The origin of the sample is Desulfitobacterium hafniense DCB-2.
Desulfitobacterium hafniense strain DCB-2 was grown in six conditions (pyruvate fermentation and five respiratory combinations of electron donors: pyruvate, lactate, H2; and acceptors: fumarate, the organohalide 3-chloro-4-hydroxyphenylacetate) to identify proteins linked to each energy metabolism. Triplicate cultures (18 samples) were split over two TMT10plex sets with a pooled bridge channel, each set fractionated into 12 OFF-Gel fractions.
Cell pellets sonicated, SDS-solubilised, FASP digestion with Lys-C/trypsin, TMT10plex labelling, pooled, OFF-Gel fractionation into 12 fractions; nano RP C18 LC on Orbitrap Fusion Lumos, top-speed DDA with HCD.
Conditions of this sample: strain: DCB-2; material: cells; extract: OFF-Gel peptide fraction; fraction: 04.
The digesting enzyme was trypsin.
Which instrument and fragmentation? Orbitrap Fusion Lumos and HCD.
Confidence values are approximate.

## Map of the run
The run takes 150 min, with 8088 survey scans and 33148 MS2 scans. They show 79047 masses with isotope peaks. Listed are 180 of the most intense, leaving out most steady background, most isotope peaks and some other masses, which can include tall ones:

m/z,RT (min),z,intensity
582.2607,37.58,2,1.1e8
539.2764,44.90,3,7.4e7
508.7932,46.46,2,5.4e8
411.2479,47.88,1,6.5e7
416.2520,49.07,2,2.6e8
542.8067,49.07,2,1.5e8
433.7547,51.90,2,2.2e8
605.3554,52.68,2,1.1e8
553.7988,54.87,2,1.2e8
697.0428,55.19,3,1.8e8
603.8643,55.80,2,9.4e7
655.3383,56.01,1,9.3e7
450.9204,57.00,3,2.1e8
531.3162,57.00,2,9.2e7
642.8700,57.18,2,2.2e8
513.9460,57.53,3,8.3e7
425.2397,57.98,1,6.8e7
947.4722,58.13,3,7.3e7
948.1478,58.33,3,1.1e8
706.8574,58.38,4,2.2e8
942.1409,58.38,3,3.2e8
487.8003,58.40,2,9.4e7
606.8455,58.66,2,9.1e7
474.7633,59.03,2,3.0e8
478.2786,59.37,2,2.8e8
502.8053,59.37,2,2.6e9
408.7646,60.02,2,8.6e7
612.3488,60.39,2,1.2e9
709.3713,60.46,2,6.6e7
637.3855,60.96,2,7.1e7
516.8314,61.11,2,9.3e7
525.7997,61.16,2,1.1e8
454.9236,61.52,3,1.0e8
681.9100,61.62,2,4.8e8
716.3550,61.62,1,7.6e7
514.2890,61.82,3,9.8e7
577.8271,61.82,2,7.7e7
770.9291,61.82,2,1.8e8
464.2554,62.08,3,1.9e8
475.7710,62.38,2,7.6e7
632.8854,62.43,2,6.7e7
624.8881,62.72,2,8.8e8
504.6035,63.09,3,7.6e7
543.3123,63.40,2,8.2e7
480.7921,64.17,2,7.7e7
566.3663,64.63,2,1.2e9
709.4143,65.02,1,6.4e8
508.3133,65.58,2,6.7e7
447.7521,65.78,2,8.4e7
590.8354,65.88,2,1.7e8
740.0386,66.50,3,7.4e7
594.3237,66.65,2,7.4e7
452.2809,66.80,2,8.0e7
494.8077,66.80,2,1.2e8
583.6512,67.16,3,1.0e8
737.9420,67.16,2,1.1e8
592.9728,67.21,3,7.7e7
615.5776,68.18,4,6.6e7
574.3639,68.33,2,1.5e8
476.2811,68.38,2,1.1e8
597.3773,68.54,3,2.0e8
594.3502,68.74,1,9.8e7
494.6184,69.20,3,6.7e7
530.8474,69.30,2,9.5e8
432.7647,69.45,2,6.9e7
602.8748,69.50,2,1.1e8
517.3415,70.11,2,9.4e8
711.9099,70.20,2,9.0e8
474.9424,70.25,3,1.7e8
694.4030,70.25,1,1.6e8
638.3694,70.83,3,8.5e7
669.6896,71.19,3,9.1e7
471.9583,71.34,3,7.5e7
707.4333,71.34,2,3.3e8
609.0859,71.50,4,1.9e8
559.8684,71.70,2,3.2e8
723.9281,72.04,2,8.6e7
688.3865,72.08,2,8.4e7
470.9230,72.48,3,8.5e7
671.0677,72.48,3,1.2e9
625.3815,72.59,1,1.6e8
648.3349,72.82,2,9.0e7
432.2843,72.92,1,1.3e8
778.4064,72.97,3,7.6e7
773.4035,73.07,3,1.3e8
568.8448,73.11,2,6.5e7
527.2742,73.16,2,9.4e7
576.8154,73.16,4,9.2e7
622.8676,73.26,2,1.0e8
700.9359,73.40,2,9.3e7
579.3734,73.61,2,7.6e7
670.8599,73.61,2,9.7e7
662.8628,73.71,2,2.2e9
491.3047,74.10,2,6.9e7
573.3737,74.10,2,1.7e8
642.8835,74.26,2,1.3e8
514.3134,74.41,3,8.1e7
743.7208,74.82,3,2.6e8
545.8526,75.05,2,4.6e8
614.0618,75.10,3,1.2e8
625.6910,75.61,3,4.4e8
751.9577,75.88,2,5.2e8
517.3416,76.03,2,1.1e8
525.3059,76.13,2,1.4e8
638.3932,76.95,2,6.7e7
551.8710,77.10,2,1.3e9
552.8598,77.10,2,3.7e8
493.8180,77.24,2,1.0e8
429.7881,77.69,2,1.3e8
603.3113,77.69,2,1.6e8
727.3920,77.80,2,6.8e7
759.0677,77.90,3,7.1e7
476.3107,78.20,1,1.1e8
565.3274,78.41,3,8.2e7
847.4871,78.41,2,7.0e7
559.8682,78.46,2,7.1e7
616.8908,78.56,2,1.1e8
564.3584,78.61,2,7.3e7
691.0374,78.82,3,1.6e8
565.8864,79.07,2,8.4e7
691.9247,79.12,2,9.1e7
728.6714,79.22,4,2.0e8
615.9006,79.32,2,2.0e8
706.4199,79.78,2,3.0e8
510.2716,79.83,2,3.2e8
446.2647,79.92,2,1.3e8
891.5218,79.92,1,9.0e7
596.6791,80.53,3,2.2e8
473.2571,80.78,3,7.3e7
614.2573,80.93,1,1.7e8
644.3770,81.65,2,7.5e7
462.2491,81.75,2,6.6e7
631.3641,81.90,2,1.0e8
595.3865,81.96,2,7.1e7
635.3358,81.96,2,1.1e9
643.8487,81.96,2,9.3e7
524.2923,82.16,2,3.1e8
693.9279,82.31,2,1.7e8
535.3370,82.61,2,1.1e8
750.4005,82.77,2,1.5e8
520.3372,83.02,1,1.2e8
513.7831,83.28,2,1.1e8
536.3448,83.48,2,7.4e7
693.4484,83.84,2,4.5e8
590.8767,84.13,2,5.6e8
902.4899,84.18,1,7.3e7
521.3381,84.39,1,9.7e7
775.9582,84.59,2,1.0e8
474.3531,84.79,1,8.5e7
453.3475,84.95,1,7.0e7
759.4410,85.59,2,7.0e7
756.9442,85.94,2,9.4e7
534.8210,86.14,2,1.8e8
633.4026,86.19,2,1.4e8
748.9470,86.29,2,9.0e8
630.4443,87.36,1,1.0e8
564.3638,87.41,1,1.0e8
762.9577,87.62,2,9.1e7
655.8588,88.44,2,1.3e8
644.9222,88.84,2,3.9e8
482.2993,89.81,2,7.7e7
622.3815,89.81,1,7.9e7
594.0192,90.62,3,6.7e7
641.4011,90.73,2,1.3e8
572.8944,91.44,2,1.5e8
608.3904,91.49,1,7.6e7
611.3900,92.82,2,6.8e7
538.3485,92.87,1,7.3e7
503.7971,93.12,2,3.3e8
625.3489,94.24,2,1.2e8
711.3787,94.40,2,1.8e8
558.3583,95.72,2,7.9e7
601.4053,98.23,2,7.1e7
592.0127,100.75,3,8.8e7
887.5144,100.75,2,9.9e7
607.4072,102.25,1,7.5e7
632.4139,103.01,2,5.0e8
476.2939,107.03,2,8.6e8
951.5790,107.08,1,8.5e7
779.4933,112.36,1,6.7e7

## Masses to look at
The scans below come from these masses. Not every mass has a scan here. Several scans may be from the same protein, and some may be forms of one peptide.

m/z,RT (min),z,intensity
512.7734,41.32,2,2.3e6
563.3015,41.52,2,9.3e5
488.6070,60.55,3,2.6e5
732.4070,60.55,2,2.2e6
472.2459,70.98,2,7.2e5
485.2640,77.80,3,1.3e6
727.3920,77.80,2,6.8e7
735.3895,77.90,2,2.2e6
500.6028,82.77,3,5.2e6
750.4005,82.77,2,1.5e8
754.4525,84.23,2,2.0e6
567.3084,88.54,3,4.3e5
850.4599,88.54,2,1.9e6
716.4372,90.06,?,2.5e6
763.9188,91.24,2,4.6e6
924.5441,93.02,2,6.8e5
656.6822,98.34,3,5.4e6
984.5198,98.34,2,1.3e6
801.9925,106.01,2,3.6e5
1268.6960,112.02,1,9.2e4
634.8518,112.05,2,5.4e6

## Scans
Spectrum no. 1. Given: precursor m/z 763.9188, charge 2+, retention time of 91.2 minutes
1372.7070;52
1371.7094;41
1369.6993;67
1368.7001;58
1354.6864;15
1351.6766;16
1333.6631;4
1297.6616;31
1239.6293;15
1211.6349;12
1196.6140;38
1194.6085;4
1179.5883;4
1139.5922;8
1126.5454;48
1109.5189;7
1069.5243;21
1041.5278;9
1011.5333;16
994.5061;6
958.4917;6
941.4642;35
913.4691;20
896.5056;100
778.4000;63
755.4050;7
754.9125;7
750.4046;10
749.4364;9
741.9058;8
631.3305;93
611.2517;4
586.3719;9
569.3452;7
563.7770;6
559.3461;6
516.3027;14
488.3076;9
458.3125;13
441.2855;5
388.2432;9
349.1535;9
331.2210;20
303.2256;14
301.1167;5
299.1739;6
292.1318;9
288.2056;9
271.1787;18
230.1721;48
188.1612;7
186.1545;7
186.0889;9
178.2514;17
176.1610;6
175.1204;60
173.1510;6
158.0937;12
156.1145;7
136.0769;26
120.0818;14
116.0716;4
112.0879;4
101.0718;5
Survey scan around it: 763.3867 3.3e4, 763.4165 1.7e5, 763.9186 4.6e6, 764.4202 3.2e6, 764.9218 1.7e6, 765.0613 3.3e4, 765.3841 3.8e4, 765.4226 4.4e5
Ions assigned: imm(Q) (101.0718), imm(R-17) (112.0879), imm(F) (120.0818), imm(Y) (136.0769), y1-17 (158.0937), y1 (175.1204), internal GQ (186.0889), tag ion (230.1721), y2-17 (271.1787), y2 (288.2056), internal YQ (292.1318), internal QGL (299.1739), internal GQD (301.1167), a1 (303.2256), b1 (331.2210), internal YQG (349.1535), b2 (388.2432), y4-17 (441.2855), y4 (458.3125), a3 (488.3076), b3 (516.3027), y5-17 (569.3452), y5 (586.3719), b4 (631.3305), y6 (749.4364), a5 (750.4046), parent-18(2+) (754.9125), parent-17(2+) (755.4050), b5 (778.4000), y7 (896.5056), a6 (913.4691), b6 (941.4642), y8-17 (994.5061), y8 (1011.5333), a7 (1041.5278), b7 (1069.5243), b8-17 (1109.5189), b8 (1126.5454), y9 (1139.5922), y10-17 (1179.5883), y10 (1196.6140), a9 (1211.6349), b9 (1239.6293)
Ranked matches:
- [+229.1629]-TGQDFYQGLLR | very high
Source protein: Ribonucleoside-diphosphate reductase (Dhaf_0267, B8G0R6)

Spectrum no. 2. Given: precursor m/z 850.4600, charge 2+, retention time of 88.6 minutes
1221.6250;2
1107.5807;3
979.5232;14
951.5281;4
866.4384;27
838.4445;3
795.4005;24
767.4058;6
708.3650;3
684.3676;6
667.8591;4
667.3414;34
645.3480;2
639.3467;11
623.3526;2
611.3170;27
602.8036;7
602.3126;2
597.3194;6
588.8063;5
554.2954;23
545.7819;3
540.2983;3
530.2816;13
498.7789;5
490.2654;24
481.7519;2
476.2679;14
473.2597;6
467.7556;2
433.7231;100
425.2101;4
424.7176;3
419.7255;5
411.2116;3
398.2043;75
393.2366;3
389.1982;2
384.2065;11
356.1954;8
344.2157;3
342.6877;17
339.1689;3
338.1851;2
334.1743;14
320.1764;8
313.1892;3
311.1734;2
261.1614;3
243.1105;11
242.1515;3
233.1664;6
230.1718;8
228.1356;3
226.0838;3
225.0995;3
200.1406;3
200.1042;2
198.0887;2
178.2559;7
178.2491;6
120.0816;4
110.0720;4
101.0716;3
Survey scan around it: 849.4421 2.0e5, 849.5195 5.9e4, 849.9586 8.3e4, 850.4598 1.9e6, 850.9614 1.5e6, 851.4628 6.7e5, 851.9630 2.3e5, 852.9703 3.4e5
Ions assigned: imm(Q) (101.0716), imm(H) (110.0720), imm(F) (120.0816), internal QA (200.1042), internal NI-28 (200.1406), internal NI (228.1356), tag ion (230.1718), internal IF-28 (233.1664), internal IQ (242.1515), internal QN (243.1105), internal IF (261.1614), internal QAI (313.1892), b1 (344.2157), internal IQN (356.1954), b6-18(2+) (424.7176), b6-17(2+) (425.2101), b6(2+) (433.7231), b2 (473.2597), b7-17(2+) (481.7519), b7(2+) (490.2654), b3 (530.2816), b8-17(2+) (545.7819), b8(2+) (554.2954), b9-18(2+) (602.3126), b9-17(2+) (602.8036), b9(2+) (611.3170), a4 (639.3467), b4 (667.3414), b10(2+) (667.8591), a5 (767.4058), b5 (795.4005), a6 (838.4445), b6 (866.4384), a7 (951.5281), b7 (979.5232), b8 (1107.5807), b9 (1221.6250)
Ranked matches:
- [+229.1629]-NEGHQAIQNIFIS | very high
Source protein: Rubrerythrin (Dhaf_0382, B8G1S6)

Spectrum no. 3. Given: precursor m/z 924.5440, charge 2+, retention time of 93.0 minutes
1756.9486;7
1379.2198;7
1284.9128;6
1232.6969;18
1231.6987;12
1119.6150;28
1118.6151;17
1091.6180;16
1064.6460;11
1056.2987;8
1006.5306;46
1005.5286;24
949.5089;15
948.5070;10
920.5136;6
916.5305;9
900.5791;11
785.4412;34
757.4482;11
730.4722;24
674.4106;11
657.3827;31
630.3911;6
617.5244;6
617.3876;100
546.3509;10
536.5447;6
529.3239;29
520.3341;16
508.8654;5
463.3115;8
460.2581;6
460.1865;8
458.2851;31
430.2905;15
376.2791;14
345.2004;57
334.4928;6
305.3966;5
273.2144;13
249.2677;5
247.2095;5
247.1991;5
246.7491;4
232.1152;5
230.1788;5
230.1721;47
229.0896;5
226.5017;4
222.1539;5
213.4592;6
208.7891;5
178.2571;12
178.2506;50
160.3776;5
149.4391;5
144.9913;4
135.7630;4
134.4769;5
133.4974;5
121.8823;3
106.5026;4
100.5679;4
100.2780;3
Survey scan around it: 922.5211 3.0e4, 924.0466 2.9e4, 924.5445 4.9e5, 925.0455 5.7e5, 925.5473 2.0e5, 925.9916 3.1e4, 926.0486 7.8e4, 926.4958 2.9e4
Ions assigned: tag ion (230.1721), b1 (345.2004), y1 (376.2791), a2 (430.2905), b2 (458.2851), y2 (463.3115), y3 (520.3341), b3 (529.3239), y4 (617.3876), b4 (657.3827), y5 (730.4722), a5 (757.4482), b5 (785.4412), y7 (900.5791), a6 (920.5136), b6 (948.5070), b7 (1005.5286), b8 (1118.6151), b9 (1231.6987), b9 isotope (1232.6969)
Ranked matches:
- [+229.1629]-DLAQQYGILPGSK[+229.1629] | very high
Source protein: Ribonucleoside-diphosphate reductase (Dhaf_0267, B8G0R6)

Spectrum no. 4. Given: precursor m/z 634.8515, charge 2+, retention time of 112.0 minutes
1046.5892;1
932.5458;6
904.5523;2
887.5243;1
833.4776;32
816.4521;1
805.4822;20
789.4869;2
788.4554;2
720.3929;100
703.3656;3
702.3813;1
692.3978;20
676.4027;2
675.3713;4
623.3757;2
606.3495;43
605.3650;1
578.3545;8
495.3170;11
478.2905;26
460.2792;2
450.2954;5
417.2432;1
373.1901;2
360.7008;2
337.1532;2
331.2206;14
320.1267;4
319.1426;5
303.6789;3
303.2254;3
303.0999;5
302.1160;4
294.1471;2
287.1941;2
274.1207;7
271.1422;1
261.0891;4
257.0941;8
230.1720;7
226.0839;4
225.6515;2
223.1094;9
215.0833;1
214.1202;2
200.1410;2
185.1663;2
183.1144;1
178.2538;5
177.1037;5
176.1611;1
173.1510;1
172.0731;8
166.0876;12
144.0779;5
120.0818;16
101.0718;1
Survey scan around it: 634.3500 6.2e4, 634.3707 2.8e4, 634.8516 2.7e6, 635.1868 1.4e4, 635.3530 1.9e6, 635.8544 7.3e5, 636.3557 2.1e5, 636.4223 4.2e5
Ions assigned: imm(Q) (101.0718), imm(F) (120.0818), internal NG-28 (144.0779), y1 (166.0876), internal NG (172.0731), internal VN (214.1202), y2 (223.1094), tag ion (230.1720), internal VNG (271.1422), a1 (303.2254), y3-18 (319.1426), y3-17 (320.1267), b1 (331.2206), y3 (337.1532), a2 (450.2954), b2-18 (460.2792), b2 (478.2905), a3 (578.3545), b3 (606.3495), a4 (692.3978), b4-18 (702.3813), b4-17 (703.3656), b4 (720.3929), a5 (805.4822), b5-17 (816.4521), b5 (833.4776), a6 (904.5523), b6 (932.5458), b7 (1046.5892)
Ranked matches:
- [+229.1629]-TFQNLVNGF | very high
Source protein: Rubrerythrin (Dhaf_0382, B8G1S6)

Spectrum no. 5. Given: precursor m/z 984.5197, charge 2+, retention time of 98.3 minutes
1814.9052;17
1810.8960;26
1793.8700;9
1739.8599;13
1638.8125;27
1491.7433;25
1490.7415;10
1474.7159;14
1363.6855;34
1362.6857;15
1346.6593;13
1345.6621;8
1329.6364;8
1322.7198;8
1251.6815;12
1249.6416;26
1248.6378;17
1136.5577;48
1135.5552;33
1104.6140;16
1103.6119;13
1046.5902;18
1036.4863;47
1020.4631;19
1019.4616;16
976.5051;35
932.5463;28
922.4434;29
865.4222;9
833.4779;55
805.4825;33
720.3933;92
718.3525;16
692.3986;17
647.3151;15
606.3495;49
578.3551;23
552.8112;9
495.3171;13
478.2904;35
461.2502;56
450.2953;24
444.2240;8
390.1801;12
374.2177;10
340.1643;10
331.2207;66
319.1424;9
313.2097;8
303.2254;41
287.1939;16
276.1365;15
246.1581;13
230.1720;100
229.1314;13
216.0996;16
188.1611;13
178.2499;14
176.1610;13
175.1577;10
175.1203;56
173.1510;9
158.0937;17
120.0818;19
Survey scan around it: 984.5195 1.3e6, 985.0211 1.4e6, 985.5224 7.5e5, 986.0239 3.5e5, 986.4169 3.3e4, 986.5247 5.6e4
Relative to scan 4, this peptide measures about 699.34 Da heavier. The peaks in common include scan 4's b1, b2, b3, b4, b5, b6 and b7. Shifted by that mass: scan 4's y1 to 865.4222 (y8 here), y2 to 922.4434 (y9 here), y3 to 1036.4863 (y10 here).
Ions assigned: imm(F) (120.0818), y1-17 (158.0937), y1 (175.1203), internal SQ (216.0996), y2-17 (229.1314), tag ion (230.1720), y2 (246.1581), internal FQ (276.1365), a1 (303.2254), internal NGF (319.1424), b1 (331.2207), y3 (374.2177), internal FQN (390.1801), y4-17 (444.2240), a2 (450.2953), y4 (461.2502), b2 (478.2904), a3 (578.3551), b3 (606.3495), y6 (647.3151), a4 (692.3986), y7 (718.3525), b4 (720.3933), a5 (805.4825), b5 (833.4779), y8 (865.4222), y9 (922.4434), b6 (932.5463), y10-17 (1019.4616), y10-17 isotope (1020.4631), y10 (1036.4863), b7 (1046.5902), b8 (1103.6119), b8 isotope (1104.6140), y11 (1135.5552), y12 (1248.6378), y12 isotope (1249.6416), y13-17 (1345.6621), y13 (1362.6857), y14 (1490.7415)
Ranked matches:
- [+229.1629]-TFQNLVNGFAGESQAR | very high
Source protein: Rubrerythrin (Dhaf_0382, B8G1S6)

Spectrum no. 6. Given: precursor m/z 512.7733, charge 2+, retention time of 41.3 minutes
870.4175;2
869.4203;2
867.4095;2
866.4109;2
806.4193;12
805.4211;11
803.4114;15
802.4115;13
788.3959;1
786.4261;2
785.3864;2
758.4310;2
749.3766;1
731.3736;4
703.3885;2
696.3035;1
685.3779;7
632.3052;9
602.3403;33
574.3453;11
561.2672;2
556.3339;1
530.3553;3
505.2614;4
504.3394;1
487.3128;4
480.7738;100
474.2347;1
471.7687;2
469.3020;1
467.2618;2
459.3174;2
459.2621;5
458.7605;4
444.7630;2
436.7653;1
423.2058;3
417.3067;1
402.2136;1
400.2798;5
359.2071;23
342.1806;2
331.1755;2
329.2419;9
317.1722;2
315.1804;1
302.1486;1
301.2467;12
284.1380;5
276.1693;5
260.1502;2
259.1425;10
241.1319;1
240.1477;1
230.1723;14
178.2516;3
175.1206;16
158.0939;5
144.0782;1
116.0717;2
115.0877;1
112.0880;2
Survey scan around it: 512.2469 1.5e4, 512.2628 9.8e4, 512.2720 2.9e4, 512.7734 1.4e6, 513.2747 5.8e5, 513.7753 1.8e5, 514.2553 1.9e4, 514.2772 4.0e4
Ions assigned: imm(R-17) (112.0880), y1-17 (158.0939), y1 (175.1206), tag ion (230.1723), y2-17 (259.1425), y2 (276.1693), a1 (301.2467), b1 (329.2419), y3-64 (359.2071), b2 (400.2798), y3 (423.2058), a3 (459.3174), b3-18 (469.3020), y4-64 (474.2347), parent-64(2+) (480.7738), b3 (487.3128), y5-64 (561.2672), a4 (574.3453), b4 (602.3403), y6-64 (632.3052), b5-64 (685.3779), y6 (696.3035), b5-18 (731.3736), b5 (749.3766), b6-64 (786.4261)
Ranked matches:
- [+229.1629]-VASDM[+15.9949]TR | very high
Source protein: Ribonucleoside-diphosphate reductase (Dhaf_0267, B8G0R6)

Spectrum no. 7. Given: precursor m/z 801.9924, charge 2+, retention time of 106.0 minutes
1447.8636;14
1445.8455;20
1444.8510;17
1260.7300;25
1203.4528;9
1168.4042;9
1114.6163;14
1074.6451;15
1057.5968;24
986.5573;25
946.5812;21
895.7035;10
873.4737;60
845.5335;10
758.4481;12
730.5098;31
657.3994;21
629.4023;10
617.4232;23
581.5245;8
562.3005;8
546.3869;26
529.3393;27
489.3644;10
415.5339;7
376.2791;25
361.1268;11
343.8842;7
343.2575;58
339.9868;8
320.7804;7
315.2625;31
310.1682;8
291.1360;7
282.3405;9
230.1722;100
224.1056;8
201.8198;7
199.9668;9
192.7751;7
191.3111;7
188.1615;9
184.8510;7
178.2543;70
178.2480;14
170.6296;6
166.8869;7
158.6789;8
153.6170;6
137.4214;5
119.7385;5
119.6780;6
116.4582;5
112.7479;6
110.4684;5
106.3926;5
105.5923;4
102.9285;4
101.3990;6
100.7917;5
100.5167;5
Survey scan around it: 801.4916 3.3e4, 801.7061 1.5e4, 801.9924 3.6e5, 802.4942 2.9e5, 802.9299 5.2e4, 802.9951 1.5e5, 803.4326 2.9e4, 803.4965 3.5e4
Ions assigned: tag ion (230.1722), a1 (315.2625), b1 (343.2575), y1 (376.2791), y2 (489.3644), b2 (529.3393), y3 (546.3869), y4 (617.4232), a3 (629.4023), b3 (657.3994), y5 (730.5098), b4 (758.4481), y6 (845.5335), b5 (873.4737), y7 (946.5812), b6 (986.5573), b7 (1057.5968), y8 (1074.6451), b8 (1114.6163), y9 (1260.7300)
Ranked matches:
- [+229.1629]-LWQTDLAGLK[+229.1629] | very high
Source protein: Ribonucleoside-diphosphate reductase (Dhaf_0267, B8G0R6)

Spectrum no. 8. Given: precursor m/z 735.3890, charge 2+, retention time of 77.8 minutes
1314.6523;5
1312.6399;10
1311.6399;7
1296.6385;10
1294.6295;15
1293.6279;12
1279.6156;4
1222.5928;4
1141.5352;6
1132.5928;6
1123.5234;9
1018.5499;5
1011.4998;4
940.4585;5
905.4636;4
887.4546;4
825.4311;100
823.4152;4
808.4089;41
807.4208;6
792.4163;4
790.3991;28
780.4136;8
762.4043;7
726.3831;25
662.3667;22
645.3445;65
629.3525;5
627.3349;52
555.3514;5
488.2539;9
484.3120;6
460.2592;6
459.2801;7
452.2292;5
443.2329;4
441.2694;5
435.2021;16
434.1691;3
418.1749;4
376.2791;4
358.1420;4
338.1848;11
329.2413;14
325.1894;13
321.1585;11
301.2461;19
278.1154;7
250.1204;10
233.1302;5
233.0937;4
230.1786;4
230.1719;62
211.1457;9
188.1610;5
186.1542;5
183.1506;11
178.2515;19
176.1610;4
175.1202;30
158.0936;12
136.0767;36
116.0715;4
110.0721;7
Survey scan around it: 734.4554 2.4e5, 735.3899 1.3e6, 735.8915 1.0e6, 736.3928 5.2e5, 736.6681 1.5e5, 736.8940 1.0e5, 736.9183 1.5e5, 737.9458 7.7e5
Ions assigned: none made
Ranked matches: no peptide assigned

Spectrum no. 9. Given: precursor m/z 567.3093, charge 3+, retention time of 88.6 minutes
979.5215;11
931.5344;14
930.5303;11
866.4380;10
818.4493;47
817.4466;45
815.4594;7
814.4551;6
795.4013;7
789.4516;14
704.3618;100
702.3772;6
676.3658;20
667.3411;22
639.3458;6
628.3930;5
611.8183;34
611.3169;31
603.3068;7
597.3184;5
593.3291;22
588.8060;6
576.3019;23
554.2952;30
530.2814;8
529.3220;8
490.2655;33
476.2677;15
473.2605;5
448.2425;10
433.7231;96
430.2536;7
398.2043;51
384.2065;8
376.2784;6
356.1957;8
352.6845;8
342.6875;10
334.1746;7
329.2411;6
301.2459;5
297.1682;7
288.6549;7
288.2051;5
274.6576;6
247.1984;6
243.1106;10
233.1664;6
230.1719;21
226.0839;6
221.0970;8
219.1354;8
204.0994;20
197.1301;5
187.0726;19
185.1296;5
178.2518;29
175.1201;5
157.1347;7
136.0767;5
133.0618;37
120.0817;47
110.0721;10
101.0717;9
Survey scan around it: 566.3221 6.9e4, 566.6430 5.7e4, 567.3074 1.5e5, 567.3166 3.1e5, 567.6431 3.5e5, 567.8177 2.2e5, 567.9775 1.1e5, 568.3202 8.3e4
The same neutral mass as scan 2, in a different charge state and at about the same time. Shared peaks include that scan's b4, b5, b6, b6(2+), b7, b7(2+), b8(2+) and b9(2+).
Ions assigned: imm(Q) (101.0717), imm(H) (110.0721), imm(F) (120.0817), internal AI-28 (157.1347), internal AI (185.1296), internal EG (187.0726), y2 (219.1354), tag ion (230.1719), internal QN (243.1106), b4(2+) (334.1746), internal IQN (356.1957), b5(2+) (398.2043), b6(2+) (433.7231), b2 (473.2605), b7(2+) (490.2655), b3 (530.2814), b8(2+) (554.2952), y5-17 (576.3019), y5 (593.3291), b9(2+) (611.3169), b9(2+) isotope (611.8183), a4 (639.3458), b4 (667.3411), y6-17 (704.3618), b5 (795.4013), y7-17 (817.4466), y7-17 isotope (818.4493), b6 (866.4380), b7 (979.5215)
Ranked matches:
- [+229.1629]-NEGHQAIQNIFIS | very high
Source protein: Rubrerythrin (Dhaf_0382, B8G1S6)

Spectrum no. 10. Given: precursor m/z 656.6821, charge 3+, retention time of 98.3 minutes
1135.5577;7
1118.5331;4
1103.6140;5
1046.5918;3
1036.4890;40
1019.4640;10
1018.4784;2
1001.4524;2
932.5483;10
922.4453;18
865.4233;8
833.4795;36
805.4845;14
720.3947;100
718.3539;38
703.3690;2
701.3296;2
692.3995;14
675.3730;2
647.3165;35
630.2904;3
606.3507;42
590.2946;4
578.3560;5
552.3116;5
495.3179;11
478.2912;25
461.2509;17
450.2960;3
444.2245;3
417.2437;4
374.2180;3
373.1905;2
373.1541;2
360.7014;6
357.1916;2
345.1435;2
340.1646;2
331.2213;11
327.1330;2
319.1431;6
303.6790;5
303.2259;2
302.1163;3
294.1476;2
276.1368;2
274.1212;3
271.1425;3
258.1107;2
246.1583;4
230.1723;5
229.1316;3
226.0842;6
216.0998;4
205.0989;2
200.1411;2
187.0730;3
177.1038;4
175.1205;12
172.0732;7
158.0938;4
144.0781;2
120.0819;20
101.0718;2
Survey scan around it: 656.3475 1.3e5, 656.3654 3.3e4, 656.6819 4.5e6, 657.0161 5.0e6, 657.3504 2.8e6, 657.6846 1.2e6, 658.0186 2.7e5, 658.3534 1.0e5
Same neutral mass as scan 5, at another charge and at about the same time. Recurring here: scan 5's y3, y4, y6, y7, y8, y9, y10 and y11.
Ions assigned: imm(Q) (101.0718), imm(F) (120.0819), internal NG-28 (144.0781), y1-17 (158.0938), internal NG (172.0732), y1 (175.1205), internal GF-28 (177.1038), internal GE (187.0730), internal GF (205.0989), internal SQ (216.0998), y2-17 (229.1316), tag ion (230.1723), y2 (246.1583), internal AGE (258.1107), internal VNG (271.1425), internal FQ (276.1368), a1 (303.2259), internal NGF (319.1431), internal ESQ-18 (327.1330), b1 (331.2213), internal ESQ (345.1435), y3-17 (357.1916), y3 (374.2180), y4-17 (444.2245), a2 (450.2960), y4 (461.2509), b2 (478.2912), a3 (578.3560), y5 (590.2946), b3 (606.3507), y6-17 (630.2904), y6 (647.3165), a4 (692.3995), y7-17 (701.3296), b4-17 (703.3690), y7 (718.3539), b4 (720.3947), a5 (805.4845), b5 (833.4795), y8 (865.4233), y9 (922.4453), b6 (932.5483), y10-18 (1018.4784), y10-17 (1019.4640), y10 (1036.4890), b7 (1046.5918), b8 (1103.6140), y11-17 (1118.5331), y11 (1135.5577)
Ranked matches:
- [+229.1629]-TFQNLVNGFAGESQAR | very high
Source protein: Rubrerythrin (Dhaf_0382, B8G1S6)

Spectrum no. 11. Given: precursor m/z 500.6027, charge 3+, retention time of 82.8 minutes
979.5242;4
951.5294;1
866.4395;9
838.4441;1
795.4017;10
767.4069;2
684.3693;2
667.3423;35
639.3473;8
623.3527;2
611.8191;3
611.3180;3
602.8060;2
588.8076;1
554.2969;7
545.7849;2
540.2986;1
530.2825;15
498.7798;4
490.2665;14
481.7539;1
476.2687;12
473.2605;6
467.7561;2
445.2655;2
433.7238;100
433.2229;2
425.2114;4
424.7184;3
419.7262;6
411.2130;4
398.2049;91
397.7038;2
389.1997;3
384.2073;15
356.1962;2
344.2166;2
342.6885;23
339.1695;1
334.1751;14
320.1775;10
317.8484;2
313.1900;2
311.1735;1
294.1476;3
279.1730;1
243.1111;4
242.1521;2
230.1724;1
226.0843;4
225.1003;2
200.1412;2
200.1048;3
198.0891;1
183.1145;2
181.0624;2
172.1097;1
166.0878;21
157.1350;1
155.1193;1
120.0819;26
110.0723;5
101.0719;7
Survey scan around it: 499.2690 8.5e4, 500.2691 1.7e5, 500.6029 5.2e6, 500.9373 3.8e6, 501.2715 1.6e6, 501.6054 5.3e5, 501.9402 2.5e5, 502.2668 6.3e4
Compared with scan 2, this peptide measures about 200.12 Da lighter. Recurring here: that scan's b4, b5, b6, b6(2+), b7, b7(2+), b8(2+) and b9(2+).
Ions assigned: imm(Q) (101.0719), imm(H) (110.0723), imm(F) (120.0819), y1 (166.0878), internal QA-28 (172.1097), internal QA (200.1048), tag ion (230.1724), internal IQ (242.1521), internal QN (243.1111), y2 (279.1730), internal QAI (313.1900), b4(2+) (334.1751), b1 (344.2166), internal IQN (356.1962), b5-18(2+) (389.1997), b5(2+) (398.2049), b6-18(2+) (424.7184), b6-17(2+) (425.2114), b6(2+) (433.7238), a2 (445.2655), b2 (473.2605), b7-17(2+) (481.7539), b7(2+) (490.2665), b3 (530.2825), b8-17(2+) (545.7849), b8(2+) (554.2969), b9-17(2+) (602.8060), b9(2+) (611.3180), b9(2+) isotope (611.8191), a4 (639.3473), b4 (667.3423), a5 (767.4069), b5 (795.4017), a6 (838.4441), b6 (866.4395), a7 (951.5294), b7 (979.5242)
Ranked matches:
- [+229.1629]-NEGHQAIQNIF | very high
Source protein: Rubrerythrin (Dhaf_0382, B8G1S6)

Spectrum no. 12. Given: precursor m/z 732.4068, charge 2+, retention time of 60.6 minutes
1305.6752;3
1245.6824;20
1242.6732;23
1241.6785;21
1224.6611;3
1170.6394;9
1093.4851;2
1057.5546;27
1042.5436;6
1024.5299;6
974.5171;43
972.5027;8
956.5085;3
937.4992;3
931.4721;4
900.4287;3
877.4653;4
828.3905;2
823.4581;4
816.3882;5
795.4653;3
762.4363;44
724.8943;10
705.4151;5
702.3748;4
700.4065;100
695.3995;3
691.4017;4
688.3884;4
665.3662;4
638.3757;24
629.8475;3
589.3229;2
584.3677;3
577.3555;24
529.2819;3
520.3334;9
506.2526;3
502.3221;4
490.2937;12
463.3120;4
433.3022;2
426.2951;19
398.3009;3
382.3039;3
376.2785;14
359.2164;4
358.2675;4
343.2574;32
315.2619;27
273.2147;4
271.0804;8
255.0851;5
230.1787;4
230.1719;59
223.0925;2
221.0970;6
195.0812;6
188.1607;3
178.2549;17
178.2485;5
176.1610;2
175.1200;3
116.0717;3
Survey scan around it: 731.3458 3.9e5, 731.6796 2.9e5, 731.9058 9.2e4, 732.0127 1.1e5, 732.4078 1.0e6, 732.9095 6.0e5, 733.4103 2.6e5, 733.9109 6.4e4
Ions assigned: tag ion (230.1719), a1 (315.2619), b1 (343.2574), y1-18 (358.2675), y1 (376.2785), b2-64 (426.2951), y2 (463.3120), b2 (490.2937), y3-18 (502.3221), y3 (520.3334), y4 (577.3555), b4-64 (638.3757), y5-17 (688.3884), b5-64 (695.3995), parent-64(2+) (700.4065), b4 (702.3748), y5 (705.4151), y6 (762.4363), b6-64 (823.4581), y7 (877.4653), b8-64 (937.4992), y8-18 (956.5085), y8 (974.5171), b9-64 (1024.5299), y9-64 (1057.5546)
Ranked matches:
- [+229.1629]-LM[+15.9949]PDGQGGSK[+229.1629] | very high
Source protein: Ribonucleoside-diphosphate reductase (Dhaf_0267, B8G0R6)

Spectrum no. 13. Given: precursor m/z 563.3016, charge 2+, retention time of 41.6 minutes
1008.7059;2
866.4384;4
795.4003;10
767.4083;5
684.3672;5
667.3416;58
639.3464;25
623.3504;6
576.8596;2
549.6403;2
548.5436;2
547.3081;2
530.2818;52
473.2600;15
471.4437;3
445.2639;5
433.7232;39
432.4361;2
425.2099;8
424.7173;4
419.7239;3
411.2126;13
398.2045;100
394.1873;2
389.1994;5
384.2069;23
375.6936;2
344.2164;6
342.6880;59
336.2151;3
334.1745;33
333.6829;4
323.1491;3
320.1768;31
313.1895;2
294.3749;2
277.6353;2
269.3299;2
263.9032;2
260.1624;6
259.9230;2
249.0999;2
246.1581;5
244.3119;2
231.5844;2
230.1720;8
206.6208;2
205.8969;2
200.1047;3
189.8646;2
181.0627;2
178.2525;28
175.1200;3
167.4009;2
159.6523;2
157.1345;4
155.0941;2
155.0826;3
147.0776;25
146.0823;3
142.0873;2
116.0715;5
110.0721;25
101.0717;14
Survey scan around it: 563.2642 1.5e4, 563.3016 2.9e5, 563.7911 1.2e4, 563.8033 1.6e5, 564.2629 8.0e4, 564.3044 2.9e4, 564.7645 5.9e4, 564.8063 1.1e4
Compared with scan 11, this peptide measures about 374.20 Da lighter. The peaks in common include scan 11's b2, b3, b4, b4(2+), b5, b5(2+), b6 and b6(2+).
Ions assigned: imm(Q) (101.0717), imm(H) (110.0721), y1 (147.0776), internal QA (200.1047), tag ion (230.1720), y2 (260.1624), y3-18 (313.1895), internal GHQ (323.1491), b4(2+) (334.1745), b1 (344.2164), b5-18(2+) (389.1994), internal GHQA (394.1873), b5(2+) (398.2045), b6-18(2+) (424.7173), b6-17(2+) (425.2099), b6(2+) (433.7232), a2 (445.2639), b2 (473.2600), b3 (530.2818), a4 (639.3464), b4 (667.3416), a5 (767.4083), b5 (795.4003), b6 (866.4384)
Ranked matches:
- [+229.1629]-NEGHQAIQ | very high
Source protein: Rubrerythrin (Dhaf_0382, B8G1S6)

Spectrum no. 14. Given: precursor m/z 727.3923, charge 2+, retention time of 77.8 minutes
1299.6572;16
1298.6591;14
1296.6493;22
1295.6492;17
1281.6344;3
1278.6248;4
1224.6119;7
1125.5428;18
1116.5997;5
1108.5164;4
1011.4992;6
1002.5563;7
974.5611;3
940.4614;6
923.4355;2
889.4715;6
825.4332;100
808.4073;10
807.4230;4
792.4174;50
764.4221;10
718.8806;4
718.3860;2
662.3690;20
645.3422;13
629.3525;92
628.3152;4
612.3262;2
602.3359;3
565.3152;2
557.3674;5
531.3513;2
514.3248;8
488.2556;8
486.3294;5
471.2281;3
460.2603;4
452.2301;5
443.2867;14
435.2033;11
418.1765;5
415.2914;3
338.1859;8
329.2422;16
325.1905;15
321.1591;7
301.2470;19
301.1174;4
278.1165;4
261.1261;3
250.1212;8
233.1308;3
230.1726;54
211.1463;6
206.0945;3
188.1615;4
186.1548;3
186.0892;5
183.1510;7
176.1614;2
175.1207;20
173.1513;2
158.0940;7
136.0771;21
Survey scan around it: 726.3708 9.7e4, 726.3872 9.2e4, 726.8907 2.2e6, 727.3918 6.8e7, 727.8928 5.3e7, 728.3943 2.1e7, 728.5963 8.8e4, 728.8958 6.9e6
Ions assigned: imm(Y) (136.0771), y1-17 (158.0940), y1 (175.1207), internal PL-28 (183.1510), internal NA (186.0892), internal PL (211.1463), tag ion (230.1726), internal YP-28 (233.1308), internal NY-28 (250.1212), internal YP (261.1261), internal NY (278.1165), internal NAD (301.1174), a1 (301.2470), y2-17 (321.1591), internal PLN (325.1905), b1 (329.2422), y2 (338.1859), a2 (415.2914), y3-17 (435.2033), b2 (443.2867), y3 (452.2301), a3 (486.3294), internal YPLN (488.2556), b3 (514.3248), y4 (565.3152), b4-17 (612.3262), b4 (629.3525), y5-17 (645.3422), y5 (662.3690), parent-18(2+) (718.3860), parent-17(2+) (718.8806), a5 (764.4221), b5 (792.4174), y6-17 (808.4073), y6 (825.4332), b6 (889.4715), y7-17 (923.4355), y7 (940.4614), a7 (974.5611), b7 (1002.5563), y8 (1011.4992), y9-17 (1108.5164), b8 (1116.5997), y9 (1125.5428)
Ranked matches:
- [+229.1629]-VNADYPLNYR | very high
Source protein: Rubrerythrin (Dhaf_0382, B8G1S6)

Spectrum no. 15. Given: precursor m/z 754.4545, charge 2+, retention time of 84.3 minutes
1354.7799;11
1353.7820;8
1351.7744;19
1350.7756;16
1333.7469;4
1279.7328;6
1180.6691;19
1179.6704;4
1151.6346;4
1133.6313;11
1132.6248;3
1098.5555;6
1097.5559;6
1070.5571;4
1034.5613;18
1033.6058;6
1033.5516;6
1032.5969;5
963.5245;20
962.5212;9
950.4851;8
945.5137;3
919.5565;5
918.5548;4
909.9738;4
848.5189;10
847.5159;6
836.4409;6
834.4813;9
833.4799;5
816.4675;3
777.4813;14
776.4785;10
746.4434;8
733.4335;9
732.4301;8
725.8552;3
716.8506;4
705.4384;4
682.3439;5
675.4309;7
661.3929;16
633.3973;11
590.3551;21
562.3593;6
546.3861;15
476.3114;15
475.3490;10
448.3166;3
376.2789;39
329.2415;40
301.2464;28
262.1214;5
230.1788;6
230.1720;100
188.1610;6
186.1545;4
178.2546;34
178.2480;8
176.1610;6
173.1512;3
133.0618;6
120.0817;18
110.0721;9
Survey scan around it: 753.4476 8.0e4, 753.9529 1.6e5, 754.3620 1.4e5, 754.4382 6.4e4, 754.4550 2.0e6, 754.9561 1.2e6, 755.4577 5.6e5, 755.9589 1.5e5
Ions assigned: imm(F) (120.0817), tag ion (230.1720), a1 (301.2464), b1 (329.2415), y1 (376.2789), a2 (448.3166), y2 (475.3490), b2 (476.3114), y3 (546.3861), a3 (562.3593), b3 (590.3551), a4 (633.3973), b4 (661.3929), y4 (675.4309), b5 (732.4301), y5 (776.4785), b6 (833.4799), y6 (847.5159), y7 (918.5548), b7 (962.5212), y8 (1032.5969), b8 (1033.5516), y8 isotope (1033.6058), b9 (1132.6248), y9 (1179.6704)
Ranked matches:
- [+229.1629]-VFNAATEAVK[+229.1629] | very high
Source protein: Ribonucleoside-diphosphate reductase (Dhaf_0267, B8G0R6)

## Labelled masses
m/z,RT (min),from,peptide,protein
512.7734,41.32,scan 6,[+229.1629]-VASDM[+15.9949]TR,Ribonucleoside-diphosphate reductase (B8G0R6)
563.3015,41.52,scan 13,[+229.1629]-NEGHQAIQ,Rubrerythrin (B8G1S6)
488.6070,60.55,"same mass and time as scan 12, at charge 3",[+229.1629]-LM[+15.9949]PDGQGGSK[+229.1629],Ribonucleoside-diphosphate reductase (B8G0R6)
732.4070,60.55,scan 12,[+229.1629]-LM[+15.9949]PDGQGGSK[+229.1629],Ribonucleoside-diphosphate reductase (B8G0R6)
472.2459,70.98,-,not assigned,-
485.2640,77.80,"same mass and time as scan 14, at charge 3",[+229.1629]-VNADYPLNYR,Rubrerythrin (B8G1S6)
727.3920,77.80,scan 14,[+229.1629]-VNADYPLNYR,Rubrerythrin (B8G1S6)
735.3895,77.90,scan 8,not assigned,-
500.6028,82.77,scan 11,[+229.1629]-NEGHQAIQNIF,Rubrerythrin (B8G1S6)
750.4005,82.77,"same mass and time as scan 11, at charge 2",[+229.1629]-NEGHQAIQNIF,Rubrerythrin (B8G1S6)
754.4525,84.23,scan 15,[+229.1629]-VFNAATEAVK[+229.1629],Ribonucleoside-diphosphate reductase (B8G0R6)
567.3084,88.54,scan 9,[+229.1629]-NEGHQAIQNIFIS,Rubrerythrin (B8G1S6)
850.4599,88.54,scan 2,[+229.1629]-NEGHQAIQNIFIS,Rubrerythrin (B8G1S6)
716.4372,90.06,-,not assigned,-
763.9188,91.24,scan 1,[+229.1629]-TGQDFYQGLLR,Ribonucleoside-diphosphate reductase (B8G0R6)
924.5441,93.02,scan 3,[+229.1629]-DLAQQYGILPGSK[+229.1629],Ribonucleoside-diphosphate reductase (B8G0R6)
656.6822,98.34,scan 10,[+229.1629]-TFQNLVNGFAGESQAR,Rubrerythrin (B8G1S6)
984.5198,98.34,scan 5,[+229.1629]-TFQNLVNGFAGESQAR,Rubrerythrin (B8G1S6)
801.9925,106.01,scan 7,[+229.1629]-LWQTDLAGLK[+229.1629],Ribonucleoside-diphosphate reductase (B8G0R6)
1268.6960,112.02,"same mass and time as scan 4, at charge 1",[+229.1629]-TFQNLVNGF,Rubrerythrin (B8G1S6)
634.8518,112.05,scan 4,[+229.1629]-TFQNLVNGF,Rubrerythrin (B8G1S6)

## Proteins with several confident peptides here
- Scans 1, 3, 6, 7, 12 and 15: 6 peptides of Ribonucleoside-diphosphate reductase (Dhaf_0267, B8G0R6). These scans cover residues 160-169, 353-359, 467-479, 488-498, 519-528 and 554-563 of its 1153 residues.
- Scans 2, 4, 5, 9, 10, 11, 13 and 14: 6 peptides of Rubrerythrin (Dhaf_0382, B8G1S6). These scans cover residues 8-23, 35-47 and 76-85 of its 194 residues.